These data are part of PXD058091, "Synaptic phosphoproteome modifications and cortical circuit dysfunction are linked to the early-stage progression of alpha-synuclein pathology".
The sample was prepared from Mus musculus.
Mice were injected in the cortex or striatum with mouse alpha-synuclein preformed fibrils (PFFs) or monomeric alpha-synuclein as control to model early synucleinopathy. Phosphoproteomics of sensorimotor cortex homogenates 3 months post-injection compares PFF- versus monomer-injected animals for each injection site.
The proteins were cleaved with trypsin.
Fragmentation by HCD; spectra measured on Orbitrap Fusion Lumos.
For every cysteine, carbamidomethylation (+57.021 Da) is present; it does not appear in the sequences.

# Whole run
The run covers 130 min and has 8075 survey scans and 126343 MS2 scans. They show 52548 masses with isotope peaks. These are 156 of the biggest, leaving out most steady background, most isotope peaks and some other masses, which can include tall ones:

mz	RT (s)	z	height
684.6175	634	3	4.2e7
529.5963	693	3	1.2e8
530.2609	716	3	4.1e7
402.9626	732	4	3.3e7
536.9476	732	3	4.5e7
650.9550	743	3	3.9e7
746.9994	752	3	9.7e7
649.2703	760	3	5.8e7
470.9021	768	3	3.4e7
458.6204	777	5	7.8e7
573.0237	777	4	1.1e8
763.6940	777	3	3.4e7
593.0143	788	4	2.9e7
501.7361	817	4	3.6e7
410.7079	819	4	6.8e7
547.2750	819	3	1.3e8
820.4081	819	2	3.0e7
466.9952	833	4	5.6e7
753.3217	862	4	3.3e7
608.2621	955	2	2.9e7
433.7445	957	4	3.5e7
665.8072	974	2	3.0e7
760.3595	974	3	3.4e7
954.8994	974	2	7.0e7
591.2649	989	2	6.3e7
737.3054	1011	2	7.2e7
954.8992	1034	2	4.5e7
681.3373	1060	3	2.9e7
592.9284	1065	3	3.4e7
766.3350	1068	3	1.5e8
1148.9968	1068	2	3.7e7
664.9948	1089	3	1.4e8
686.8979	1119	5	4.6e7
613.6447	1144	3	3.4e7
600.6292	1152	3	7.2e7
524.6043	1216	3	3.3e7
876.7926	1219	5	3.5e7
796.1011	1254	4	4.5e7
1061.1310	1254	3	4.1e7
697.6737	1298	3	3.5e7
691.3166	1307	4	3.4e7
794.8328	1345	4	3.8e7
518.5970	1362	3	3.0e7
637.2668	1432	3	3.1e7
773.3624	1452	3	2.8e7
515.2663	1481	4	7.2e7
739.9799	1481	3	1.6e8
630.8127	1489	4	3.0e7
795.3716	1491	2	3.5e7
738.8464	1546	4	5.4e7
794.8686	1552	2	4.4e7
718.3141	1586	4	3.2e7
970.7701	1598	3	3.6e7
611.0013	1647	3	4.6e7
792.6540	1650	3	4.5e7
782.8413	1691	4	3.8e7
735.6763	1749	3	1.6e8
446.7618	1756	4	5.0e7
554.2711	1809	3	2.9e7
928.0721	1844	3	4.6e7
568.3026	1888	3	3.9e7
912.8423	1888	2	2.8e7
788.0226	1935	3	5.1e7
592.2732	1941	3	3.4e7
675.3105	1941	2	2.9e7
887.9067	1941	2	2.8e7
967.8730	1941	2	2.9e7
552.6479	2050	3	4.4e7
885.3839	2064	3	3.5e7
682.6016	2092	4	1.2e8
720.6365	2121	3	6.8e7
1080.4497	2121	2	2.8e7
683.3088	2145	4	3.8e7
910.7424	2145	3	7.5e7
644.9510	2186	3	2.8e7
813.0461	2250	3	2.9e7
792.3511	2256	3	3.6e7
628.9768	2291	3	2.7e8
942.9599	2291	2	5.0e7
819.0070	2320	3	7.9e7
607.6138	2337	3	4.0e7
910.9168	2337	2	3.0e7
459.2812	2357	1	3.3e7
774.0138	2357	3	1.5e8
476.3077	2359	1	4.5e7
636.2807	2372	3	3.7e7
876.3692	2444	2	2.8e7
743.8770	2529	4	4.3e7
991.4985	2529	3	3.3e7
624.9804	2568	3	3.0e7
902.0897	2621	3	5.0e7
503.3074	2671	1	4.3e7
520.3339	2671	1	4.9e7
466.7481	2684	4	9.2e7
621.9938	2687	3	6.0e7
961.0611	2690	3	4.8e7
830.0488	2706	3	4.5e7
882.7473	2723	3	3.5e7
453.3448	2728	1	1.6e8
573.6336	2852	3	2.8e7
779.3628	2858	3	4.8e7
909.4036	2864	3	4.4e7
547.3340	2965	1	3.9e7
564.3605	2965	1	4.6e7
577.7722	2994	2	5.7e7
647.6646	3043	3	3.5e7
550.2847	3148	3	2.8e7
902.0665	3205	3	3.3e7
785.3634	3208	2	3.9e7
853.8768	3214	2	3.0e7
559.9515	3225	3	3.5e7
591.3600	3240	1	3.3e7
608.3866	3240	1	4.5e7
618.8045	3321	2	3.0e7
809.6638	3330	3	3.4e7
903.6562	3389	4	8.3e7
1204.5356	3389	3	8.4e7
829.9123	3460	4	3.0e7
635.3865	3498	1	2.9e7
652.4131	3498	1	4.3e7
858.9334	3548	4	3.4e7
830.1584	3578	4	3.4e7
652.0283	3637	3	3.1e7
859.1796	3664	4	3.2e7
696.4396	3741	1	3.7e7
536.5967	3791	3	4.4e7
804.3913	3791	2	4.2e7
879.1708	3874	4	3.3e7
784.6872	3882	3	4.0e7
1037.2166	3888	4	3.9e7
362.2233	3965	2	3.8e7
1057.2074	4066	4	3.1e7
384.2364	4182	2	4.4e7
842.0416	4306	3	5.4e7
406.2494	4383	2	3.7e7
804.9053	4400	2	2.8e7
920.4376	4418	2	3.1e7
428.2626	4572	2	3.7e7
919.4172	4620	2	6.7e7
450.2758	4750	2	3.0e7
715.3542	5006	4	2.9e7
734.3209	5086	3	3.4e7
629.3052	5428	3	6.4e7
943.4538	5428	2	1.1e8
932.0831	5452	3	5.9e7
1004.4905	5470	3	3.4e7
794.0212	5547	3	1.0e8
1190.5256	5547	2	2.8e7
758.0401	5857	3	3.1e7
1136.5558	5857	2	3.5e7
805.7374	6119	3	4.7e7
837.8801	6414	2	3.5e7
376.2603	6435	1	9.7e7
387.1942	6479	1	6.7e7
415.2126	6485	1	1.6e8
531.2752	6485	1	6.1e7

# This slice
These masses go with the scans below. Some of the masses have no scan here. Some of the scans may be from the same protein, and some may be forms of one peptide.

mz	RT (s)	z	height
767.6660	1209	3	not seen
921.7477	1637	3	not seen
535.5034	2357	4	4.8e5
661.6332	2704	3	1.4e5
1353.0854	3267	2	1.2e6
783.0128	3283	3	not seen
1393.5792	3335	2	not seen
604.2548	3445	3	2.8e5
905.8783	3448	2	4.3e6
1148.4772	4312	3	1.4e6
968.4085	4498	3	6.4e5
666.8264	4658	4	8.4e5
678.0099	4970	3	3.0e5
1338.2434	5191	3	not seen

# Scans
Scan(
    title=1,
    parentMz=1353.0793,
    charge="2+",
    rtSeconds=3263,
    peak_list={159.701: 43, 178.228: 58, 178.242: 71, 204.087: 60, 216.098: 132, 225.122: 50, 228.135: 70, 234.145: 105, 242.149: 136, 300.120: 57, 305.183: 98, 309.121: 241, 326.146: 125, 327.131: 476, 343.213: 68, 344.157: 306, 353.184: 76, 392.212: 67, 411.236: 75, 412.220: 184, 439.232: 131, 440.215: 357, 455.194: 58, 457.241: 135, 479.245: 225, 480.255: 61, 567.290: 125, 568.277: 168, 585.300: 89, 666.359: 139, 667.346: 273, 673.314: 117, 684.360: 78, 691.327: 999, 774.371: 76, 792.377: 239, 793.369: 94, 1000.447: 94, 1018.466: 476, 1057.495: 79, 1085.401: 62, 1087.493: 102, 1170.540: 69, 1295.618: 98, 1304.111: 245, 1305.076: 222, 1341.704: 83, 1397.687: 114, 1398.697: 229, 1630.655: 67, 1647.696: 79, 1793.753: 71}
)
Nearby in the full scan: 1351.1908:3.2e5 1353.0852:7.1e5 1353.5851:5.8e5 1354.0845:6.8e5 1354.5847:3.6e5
Fragment matches: y2 = 234.145; y3 = 305.183; y4 = 392.212; y5 = 479.245; y7 = 691.327; y8 = 792.377; y10 = 1018.466; y16 = 1630.655; b2 = 216.098; b3 = 344.157; b4 = 457.241; b5 = 585.300; b6 = 684.360; y7-18 = 673.314; y8-18 = 774.371; y10-18 = 1000.447; y11-98 = 1087.493; y17-98 = 1647.696; b3-18 = 326.146; b3-17 = 327.131; b4-18 = 439.232; b4-17 = 440.215; b5-18 = 567.290; b5-17 = 568.277; b6-18 = 666.359; b6-17 = 667.346; b9-18 = 1057.495; internal QV = 228.135; internal QI = 242.149; internal PDS = 300.120
Putative peptide: QSQIQVFEDGADTTS(ph)PETPDSSASK
Assignment confidence: probable
Source protein: Dynactin subunit 1 (Dctn1, O08788)

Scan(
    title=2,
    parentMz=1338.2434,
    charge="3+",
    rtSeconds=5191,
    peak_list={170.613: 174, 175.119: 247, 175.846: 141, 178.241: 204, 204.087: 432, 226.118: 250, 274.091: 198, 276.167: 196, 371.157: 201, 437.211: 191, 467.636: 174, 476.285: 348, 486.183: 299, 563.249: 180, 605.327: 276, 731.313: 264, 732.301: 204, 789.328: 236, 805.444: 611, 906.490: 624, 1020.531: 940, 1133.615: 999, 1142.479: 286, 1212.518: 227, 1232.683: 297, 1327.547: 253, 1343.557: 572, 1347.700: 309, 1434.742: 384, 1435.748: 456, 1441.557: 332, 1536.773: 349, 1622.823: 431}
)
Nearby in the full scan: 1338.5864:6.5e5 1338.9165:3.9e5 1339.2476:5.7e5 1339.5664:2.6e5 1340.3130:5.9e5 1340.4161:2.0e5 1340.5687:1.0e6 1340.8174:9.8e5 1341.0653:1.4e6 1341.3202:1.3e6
Fragment matches: y1 = 175.119; y2 = 276.167; y4 = 476.285; y5 = 605.327; y7 = 805.444; y8 = 906.490; y9 = 1020.531; y10 = 1133.615; y11 = 1232.683; y12 = 1347.700; y13 = 1434.742; y15 = 1622.823; b7-98 = 731.313; b11-98 = 1142.479; b13-98 = 1343.557; internal PQ = 226.118; internal PSAD = 371.157; internal PSADD = 486.183; y13 isotope = 1435.748
Putative peptide: KS(ph)MSEDAGPQESNPSADDFTSESTSDVLNTSLETVTR
Assignment confidence: unlikely
Other contenders: KSMS(ph)EDAGPQESNPSADDFTSESTSDVLNTSLETVTR (unlikely); KSMSEDAGPQES(ph)NPSADDFTSESTSDVLNTSLETVTR (unlikely)
Too few site-determining ions to place the modification firmly.
Source protein: Late secretory pathway protein AVL9 homolog (Avl9, Q80U56), if the peptide is right

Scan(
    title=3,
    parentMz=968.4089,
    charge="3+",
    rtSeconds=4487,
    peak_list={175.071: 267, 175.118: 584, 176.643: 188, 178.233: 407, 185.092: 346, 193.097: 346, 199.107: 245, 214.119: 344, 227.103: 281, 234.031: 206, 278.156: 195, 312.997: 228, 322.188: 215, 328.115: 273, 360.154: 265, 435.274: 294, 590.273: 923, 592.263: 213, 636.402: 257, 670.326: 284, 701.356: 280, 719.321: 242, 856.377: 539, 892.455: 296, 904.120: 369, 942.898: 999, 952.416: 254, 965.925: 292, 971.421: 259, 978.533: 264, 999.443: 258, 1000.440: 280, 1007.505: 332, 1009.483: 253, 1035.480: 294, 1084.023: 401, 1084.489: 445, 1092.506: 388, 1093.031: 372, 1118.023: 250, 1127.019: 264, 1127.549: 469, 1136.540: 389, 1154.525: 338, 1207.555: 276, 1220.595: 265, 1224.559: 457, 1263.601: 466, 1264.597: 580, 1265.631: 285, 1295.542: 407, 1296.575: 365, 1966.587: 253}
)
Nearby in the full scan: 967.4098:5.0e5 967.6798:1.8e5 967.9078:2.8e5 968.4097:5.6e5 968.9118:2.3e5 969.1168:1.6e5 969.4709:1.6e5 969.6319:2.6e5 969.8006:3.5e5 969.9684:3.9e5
Fragment matches: y1 = 175.118; y5 = 590.273; y6 = 719.321; y7 = 856.377; y9 = 1084.489; b2 = 175.071; b4 = 360.154; y11-98 = 1224.559; y17-98^2+ = 942.898; y18-98^2+ = 999.443; internal PDD = 328.115
Putative peptide: SSGQGYEVIPDDFDAAS(ph)LDHEPCASR
Assignment confidence: probable
Source protein: Frmpd3 (Frmpd3, A0A3G0YW97)

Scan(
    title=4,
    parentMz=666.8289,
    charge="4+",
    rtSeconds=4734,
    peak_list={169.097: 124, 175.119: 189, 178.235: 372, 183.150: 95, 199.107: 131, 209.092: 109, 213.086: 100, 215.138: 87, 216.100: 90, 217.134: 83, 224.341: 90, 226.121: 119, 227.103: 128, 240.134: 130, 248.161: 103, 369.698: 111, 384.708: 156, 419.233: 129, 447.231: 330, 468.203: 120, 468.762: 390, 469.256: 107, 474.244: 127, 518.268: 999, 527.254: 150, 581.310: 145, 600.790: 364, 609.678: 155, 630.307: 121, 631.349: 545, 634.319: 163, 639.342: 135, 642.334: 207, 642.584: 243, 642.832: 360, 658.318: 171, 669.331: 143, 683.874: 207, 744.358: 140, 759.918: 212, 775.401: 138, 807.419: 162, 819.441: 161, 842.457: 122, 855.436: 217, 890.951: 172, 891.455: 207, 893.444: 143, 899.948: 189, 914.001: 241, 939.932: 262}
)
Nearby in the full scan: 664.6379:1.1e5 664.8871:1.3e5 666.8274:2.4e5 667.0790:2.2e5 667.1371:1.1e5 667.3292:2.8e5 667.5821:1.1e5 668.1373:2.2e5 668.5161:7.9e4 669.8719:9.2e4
Fragment matches: y1 = 175.119; y5 = 447.231; y6 = 518.268; y7 = 631.349; y8^2+ = 384.708; y9 = 855.436; y14^2+ = 683.874; b9-98^2+ = 468.762; b11-98^2+ = 600.790; b17-98^2+ = 899.948; b17-18^2+ = 939.932; a2 = 217.134; p-98^4+ = 642.334; internal PA = 169.097; internal TL = 215.138; internal PAA = 240.134; p-98^4+ isotope = 642.584; p-98^4+ 2nd isotope = 642.832
Putative peptide: FPAAARPRS(ph)PS(ph)PISTLSHLAGSAGR
Assignment confidence: probable
Source protein: Metabotropic glutamate receptor 5 (Grm5, Q3UVX5)

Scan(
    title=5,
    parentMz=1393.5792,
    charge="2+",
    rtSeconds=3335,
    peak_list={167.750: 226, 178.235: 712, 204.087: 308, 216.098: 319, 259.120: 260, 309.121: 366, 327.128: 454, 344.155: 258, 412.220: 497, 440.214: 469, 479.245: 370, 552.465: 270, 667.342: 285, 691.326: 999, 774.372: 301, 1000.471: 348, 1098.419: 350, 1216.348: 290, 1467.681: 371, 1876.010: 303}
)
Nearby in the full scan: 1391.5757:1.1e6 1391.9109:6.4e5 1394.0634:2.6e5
Fragment matches: y5 = 479.245; y7 = 691.326; y10 = 1098.419; b2 = 216.098; b3 = 344.155; y8-98 = 774.372; y10-98 = 1000.471; b3-17 = 327.128; b4-17 = 440.214; b6-17 = 667.342
Putative peptide: QSQIQVFEDGADTTS(ph)PET(ph)PDSSASK via the M+1 peak
Assignment confidence: likely
Other contenders: QSQIQVFEDGADT(ph)TSPET(ph)PDSSASK via the M+1 peak (unlikely); QSQIQVFEDGADTT(ph)SPET(ph)PDSSASK via the M+1 peak (unlikely)
Too few site-determining ions to place the modification firmly.
Source protein: Dynactin subunit 1 (Dctn1, O08788)

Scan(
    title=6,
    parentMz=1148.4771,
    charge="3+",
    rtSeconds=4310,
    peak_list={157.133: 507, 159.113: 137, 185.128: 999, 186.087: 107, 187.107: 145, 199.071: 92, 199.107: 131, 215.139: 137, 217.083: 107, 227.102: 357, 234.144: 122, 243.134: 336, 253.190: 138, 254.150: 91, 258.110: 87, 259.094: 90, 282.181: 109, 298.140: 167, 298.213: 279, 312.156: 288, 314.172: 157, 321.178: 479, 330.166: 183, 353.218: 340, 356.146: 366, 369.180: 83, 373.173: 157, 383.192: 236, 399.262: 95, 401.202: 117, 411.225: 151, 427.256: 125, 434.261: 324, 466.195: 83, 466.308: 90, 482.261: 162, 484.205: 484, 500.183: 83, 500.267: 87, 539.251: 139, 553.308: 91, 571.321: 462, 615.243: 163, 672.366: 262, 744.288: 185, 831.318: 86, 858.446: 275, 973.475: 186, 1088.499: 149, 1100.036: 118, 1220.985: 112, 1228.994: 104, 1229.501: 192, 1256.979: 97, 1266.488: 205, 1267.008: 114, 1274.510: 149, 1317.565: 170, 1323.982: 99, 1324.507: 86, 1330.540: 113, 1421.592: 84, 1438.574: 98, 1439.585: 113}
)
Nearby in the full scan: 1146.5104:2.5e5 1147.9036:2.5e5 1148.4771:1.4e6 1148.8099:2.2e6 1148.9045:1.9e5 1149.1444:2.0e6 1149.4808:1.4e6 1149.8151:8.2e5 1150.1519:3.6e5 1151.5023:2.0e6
Fragment matches: y2 = 234.144; y3 = 321.178; y4 = 434.261; y5 = 571.321; y6 = 672.366; y7 = 858.446; y8 = 973.475; y9 = 1088.499; y12 = 1317.565; b2 = 185.128; b3 = 298.213; b4 = 427.256; y5-18 = 553.308; y23-98^2+ = 1274.510; a2 = 157.133; a4 = 399.262; internal LES-18 = 312.156; internal ALE = 314.172; internal LES = 330.166; internal PEE = 356.146; internal ESVG = 373.173; internal ALES = 401.202; internal QPEE = 484.205; internal PEEQM = 615.243; internal PEEQME = 744.288
Putative peptide: IALESVGQPEEQMESGNCS(ph)GGDDDWTHLSSK
Assignment confidence: possible
Other contenders: IALESVGQPEEQMES(ph)GNCSGGDDDWTHLSSK (unlikely)
Too few site-determining ions to place the modification firmly.
Source protein: Sequestosome-1 (Sqstm1, Q64337)

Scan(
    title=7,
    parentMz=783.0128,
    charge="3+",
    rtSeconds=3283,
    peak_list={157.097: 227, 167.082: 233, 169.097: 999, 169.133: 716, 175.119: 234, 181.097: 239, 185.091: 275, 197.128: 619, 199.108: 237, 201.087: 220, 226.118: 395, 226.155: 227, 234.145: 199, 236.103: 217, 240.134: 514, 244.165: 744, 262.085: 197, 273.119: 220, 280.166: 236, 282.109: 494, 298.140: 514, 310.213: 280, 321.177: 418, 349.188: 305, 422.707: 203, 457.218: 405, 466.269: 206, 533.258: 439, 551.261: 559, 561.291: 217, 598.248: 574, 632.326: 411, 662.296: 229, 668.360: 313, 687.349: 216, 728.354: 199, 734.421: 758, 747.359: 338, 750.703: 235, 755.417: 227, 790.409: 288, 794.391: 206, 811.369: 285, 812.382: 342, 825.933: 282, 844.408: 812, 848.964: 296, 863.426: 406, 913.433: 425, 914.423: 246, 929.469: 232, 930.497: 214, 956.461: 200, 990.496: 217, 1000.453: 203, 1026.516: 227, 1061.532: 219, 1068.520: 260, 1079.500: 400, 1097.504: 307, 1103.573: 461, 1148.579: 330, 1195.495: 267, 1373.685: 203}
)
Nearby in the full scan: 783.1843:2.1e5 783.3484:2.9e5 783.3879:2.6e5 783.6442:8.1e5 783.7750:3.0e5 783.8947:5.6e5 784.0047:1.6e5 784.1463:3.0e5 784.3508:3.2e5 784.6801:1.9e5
Fragment matches: y2 = 234.145; y3 = 321.177; y6 = 668.360; y7 = 755.417; y9 = 929.469; y10 = 1026.516; b5 = 551.261; b7 = 811.369
Putative peptide: HQDGLPYIDDS(ph)PSSSPHLSSK
Assignment confidence: possible
Other contenders: HQDGLPY(ph)IDDSPSSSPHLSSK (unlikely)
Too few site-determining ions to place the modification firmly.
Source protein: Breakpoint cluster region protein (Bcr, Q6PAJ1)

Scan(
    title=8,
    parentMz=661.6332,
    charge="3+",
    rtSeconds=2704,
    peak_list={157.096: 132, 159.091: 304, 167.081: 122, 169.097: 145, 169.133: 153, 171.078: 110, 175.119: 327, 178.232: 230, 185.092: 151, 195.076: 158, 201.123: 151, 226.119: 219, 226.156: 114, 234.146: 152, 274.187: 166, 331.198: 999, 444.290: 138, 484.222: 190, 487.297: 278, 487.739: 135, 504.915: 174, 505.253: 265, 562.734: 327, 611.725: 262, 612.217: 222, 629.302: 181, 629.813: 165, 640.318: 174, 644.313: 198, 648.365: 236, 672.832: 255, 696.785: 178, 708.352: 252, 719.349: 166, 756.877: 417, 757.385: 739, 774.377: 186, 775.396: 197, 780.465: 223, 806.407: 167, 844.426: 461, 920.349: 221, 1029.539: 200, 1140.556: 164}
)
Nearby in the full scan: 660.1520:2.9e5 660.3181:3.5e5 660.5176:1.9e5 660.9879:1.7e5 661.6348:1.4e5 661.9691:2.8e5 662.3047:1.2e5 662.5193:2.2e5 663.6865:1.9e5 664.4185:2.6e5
Fragment matches: y2 = 234.146; y3 = 331.198; y4 = 444.290; y6 = 648.365; b10^2+ = 611.725; b12^2+ = 696.785; y3-18^2+ = 157.096; y9-17^2+ = 487.739; b10-98^2+ = 562.734
Putative peptide: RVHS(ph)DSETDDIGFIPSK
Assignment confidence: possible
Other contenders: RVHSDS(ph)ETDDIGFIPSK (unlikely); RVHSDSET(ph)DDIGFIPSK (unlikely)
Too few site-determining ions to place the modification firmly.
Source protein: Disks large homolog 4 (Dlg4, Q62108)

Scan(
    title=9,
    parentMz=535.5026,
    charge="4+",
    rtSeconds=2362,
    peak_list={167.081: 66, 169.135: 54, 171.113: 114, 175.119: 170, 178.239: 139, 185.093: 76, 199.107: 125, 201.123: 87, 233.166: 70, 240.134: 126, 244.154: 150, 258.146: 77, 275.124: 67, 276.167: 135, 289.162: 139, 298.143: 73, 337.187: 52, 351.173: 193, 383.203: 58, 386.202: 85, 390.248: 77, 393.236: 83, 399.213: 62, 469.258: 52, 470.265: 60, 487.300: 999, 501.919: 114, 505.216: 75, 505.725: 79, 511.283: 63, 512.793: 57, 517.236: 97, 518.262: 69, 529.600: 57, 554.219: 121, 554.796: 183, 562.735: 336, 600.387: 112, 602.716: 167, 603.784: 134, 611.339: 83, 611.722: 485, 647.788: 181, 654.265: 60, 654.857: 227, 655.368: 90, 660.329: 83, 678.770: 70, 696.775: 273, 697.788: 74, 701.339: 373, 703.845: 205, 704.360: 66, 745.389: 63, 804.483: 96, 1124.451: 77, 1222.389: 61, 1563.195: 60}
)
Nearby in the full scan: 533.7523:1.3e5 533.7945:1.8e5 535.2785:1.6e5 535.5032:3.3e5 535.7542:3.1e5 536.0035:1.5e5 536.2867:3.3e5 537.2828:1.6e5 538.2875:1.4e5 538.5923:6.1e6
Fragment matches: y1 = 175.119; y3 = 390.248; y4 = 487.300; y4^2+ = 244.154; y5 = 600.387; y7 = 804.483; y10^3+ = 383.203; b3 = 393.236; b9^2+ = 554.219; b10^2+ = 611.722; b12^2+ = 696.775; y4-17 = 470.265; b9-98^2+ = 505.216; b10-98 = 1124.451; b10-98^2+ = 562.735; b10-18^2+ = 602.716; b12-98^2+ = 647.788; internal PS-18 = 167.081; internal IG = 171.113; internal PS = 185.093
Putative peptide: RVHS(ph)DSETDDIGFIPSKR
Assignment confidence: possible
Other contenders: RVHSDS(ph)ETDDIGFIPSKR (possible); RVHSDSET(ph)DDIGFIPSKR (unlikely)
Too few site-determining ions to place the modification firmly.
Source protein: Disks large homolog 4 (Dlg4, Q62108)

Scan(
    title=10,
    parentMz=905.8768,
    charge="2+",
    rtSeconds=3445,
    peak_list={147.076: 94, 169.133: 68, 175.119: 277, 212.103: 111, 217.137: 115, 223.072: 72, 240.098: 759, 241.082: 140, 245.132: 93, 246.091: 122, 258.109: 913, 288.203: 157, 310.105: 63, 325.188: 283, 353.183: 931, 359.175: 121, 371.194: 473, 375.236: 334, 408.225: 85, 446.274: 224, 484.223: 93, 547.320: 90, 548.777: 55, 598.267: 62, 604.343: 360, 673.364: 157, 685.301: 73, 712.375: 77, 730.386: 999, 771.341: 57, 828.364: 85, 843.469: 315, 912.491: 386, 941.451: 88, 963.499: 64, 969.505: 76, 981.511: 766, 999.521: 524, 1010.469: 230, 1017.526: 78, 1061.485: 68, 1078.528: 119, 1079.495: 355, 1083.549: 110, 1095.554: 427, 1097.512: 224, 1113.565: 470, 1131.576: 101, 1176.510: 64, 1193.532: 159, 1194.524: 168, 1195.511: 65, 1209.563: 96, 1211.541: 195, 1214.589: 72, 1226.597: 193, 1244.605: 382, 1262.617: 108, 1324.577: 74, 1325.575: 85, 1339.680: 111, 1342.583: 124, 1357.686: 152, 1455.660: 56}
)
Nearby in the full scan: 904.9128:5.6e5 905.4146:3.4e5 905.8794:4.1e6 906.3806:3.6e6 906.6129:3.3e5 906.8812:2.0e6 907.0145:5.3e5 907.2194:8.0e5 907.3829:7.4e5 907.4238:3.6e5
Fragment matches: y1 = 175.119; y2 = 288.203; y3 = 375.236; y4 = 446.274; y5 = 547.320; y6 = 604.343; y7 = 771.341; y8 = 828.364; y9 = 941.451; b2 = 258.109; b3 = 371.194; y7-98 = 673.364; y8-98 = 730.386; y9-98 = 843.469; y10-98 = 1010.469; y12-98 = 1211.541; y13-98 = 1342.583; y14-98 = 1455.660; b2-18 = 240.098; b2-17 = 241.082; b3-18 = 353.183; b4-18 = 484.223; b5-18 = 598.267; b6-18 = 685.301; internal LM-28 = 217.137; internal LM = 245.132; internal MN = 246.091; internal LMN = 359.175
Putative peptide: EQLMNSS(ph)LGS(ph)GTASLR
Assignment confidence: probable
Other contenders: EQLMNS(ph)SLGS(ph)GTASLR (unlikely)
Too few site-determining ions to place the modification firmly.
Source protein: Disks large homolog 4 (Dlg4, Q62108)

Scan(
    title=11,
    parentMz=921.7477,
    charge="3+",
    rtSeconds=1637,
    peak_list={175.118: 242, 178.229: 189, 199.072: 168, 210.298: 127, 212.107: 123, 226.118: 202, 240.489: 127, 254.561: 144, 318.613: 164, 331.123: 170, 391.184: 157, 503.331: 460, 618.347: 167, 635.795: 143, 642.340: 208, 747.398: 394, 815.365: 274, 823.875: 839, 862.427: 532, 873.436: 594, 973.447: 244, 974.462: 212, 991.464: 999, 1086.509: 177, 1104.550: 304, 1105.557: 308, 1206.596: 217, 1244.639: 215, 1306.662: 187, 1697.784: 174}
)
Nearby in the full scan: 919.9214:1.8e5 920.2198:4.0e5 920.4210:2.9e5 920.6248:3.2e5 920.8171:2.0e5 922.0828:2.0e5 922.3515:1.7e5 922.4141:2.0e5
Fragment matches: y1 = 175.118; y15^2+ = 991.464; b3 = 226.118; b13 = 1206.596; y3-18^2+ = 212.107; internal GSAD = 331.123
Putative peptide: GPAQPGSADAEKPFY(ph)VNVEFHHER via the M+1 peak
Assignment confidence: unlikely
Other contenders: GPAQ(deam)PGSADAEKPFY(ph)VNVEFHHER (unlikely)
The extra dalton could be deamidation or an isotope peak.
Source protein: Breakpoint cluster region protein (Bcr, Q6PAJ1), if the peptide is right

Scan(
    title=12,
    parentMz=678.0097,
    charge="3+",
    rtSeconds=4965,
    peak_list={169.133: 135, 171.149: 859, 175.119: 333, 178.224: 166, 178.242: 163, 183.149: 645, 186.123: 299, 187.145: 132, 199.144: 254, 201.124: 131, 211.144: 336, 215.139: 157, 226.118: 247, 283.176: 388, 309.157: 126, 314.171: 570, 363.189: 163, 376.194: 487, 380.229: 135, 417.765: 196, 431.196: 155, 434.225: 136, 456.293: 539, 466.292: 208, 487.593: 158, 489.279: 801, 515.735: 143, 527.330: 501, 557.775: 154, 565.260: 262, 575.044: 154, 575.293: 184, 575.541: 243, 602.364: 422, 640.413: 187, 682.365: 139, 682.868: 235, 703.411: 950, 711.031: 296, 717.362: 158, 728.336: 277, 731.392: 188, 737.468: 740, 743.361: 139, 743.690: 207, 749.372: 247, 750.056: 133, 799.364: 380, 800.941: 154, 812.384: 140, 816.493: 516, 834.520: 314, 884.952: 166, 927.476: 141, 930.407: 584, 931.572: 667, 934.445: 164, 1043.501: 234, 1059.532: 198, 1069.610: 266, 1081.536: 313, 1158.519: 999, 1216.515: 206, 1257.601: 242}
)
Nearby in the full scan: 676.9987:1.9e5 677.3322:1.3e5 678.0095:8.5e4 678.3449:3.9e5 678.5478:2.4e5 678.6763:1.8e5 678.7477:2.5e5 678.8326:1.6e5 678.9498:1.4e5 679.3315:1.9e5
Fragment matches: y1 = 175.119; y3 = 376.194; y4 = 489.279; y5 = 602.364; y6 = 703.411; y7 = 816.493
Putative peptide: GT(ph)PQTPKDDPVLTLLSNR
Assignment confidence: possible
Other contenders: GTPQT(ph)PKDDPVLTLLSNR (possible)
Too few site-determining ions to place the modification firmly.
Source protein: Metal transporter CNNM1 (Cnnm1, Q0GA42)
Probable second peptide in the scan: VVDLMAYMASKE (2+), giving b2 = 199.144; b3 = 314.171; y3 = 363.189; y4 = 434.225; y7 = 799.364; y8 = 930.407; y10 = 1158.519

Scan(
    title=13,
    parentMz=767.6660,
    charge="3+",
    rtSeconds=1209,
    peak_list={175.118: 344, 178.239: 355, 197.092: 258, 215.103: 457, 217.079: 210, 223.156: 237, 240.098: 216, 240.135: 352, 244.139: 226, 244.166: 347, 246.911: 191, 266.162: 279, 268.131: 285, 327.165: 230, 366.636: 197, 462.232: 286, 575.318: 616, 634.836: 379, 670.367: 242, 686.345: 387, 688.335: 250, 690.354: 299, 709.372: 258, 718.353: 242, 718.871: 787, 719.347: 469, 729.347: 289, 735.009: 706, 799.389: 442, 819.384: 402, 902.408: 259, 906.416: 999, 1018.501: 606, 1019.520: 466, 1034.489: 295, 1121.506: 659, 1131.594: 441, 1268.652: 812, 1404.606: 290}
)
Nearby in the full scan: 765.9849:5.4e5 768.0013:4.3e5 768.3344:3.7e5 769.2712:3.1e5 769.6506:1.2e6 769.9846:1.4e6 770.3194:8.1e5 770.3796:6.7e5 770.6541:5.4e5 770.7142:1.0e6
Fragment matches: y1 = 175.118; y4 = 462.232; y5 = 575.318; y6 = 690.354; y7 = 819.384; y8 = 906.416; y9 = 1034.489; y10 = 1121.506; y13 = 1404.606; b2 = 215.103; y2-18 = 244.139; b2-18 = 197.092; b3-18 = 268.131; b7-98 = 799.389; p-98^3+ = 735.009
Putative peptide: (ac)-ATACKRS(ph)PGESQSEDIEASR
Assignment confidence: probable
Source protein: Ubiquitin-protein ligase E3A (Ube3a, O08759)

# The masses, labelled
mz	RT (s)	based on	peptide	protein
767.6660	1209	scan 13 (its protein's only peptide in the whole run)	(ac)-ATACKRS(ph)PGESQSEDIEASR	Ube3a (rests on one peptide)
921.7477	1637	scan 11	GPAQPGSADAEKPFY(ph)VNVEFHHER via the M+1 peak (only a guess)	Bcr, if the peptide is right
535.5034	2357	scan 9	RVHS(ph)DSETDDIGFIPSKR (site uncertain)	Dlg4
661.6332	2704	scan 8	RVHS(ph)DSETDDIGFIPSK (site uncertain)	Dlg4
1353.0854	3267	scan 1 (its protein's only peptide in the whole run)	QSQIQVFEDGADTTS(ph)PETPDSSASK	Dctn1 (rests on one peptide)
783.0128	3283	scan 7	HQDGLPYIDDS(ph)PSSSPHLSSK (site uncertain)	Bcr
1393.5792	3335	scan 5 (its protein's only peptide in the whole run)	QSQIQVFEDGADTTS(ph)PET(ph)PDSSASK via the M+1 peak (site uncertain)	Dctn1 (rests on one peptide)
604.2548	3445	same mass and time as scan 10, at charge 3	EQLMNSS(ph)LGS(ph)GTASLR (site uncertain)	Dlg4
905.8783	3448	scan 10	EQLMNSS(ph)LGS(ph)GTASLR (site uncertain)	Dlg4
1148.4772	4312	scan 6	IALESVGQPEEQMESGNCS(ph)GGDDDWTHLSSK (site uncertain)	Sqstm1
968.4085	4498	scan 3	SSGQGYEVIPDDFDAAS(ph)LDHEPCASR	Frmpd3
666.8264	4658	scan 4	FPAAARPRS(ph)PS(ph)PISTLSHLAGSAGR	Grm5
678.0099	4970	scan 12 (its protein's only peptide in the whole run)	GT(ph)PQTPKDDPVLTLLSNR (site uncertain)	Cnnm1 (rests on one peptide)
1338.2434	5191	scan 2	KS(ph)MSEDAGPQESNPSADDFTSESTSDVLNTSLETVTR (only a guess)	Avl9, if the peptide is right

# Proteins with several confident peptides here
- Scans 8, 9 and 10: 3 peptides of Disks large homolog 4 (Dlg4, Q62108). These scans cover residues 409-424 and 475-492 of its 724 residues.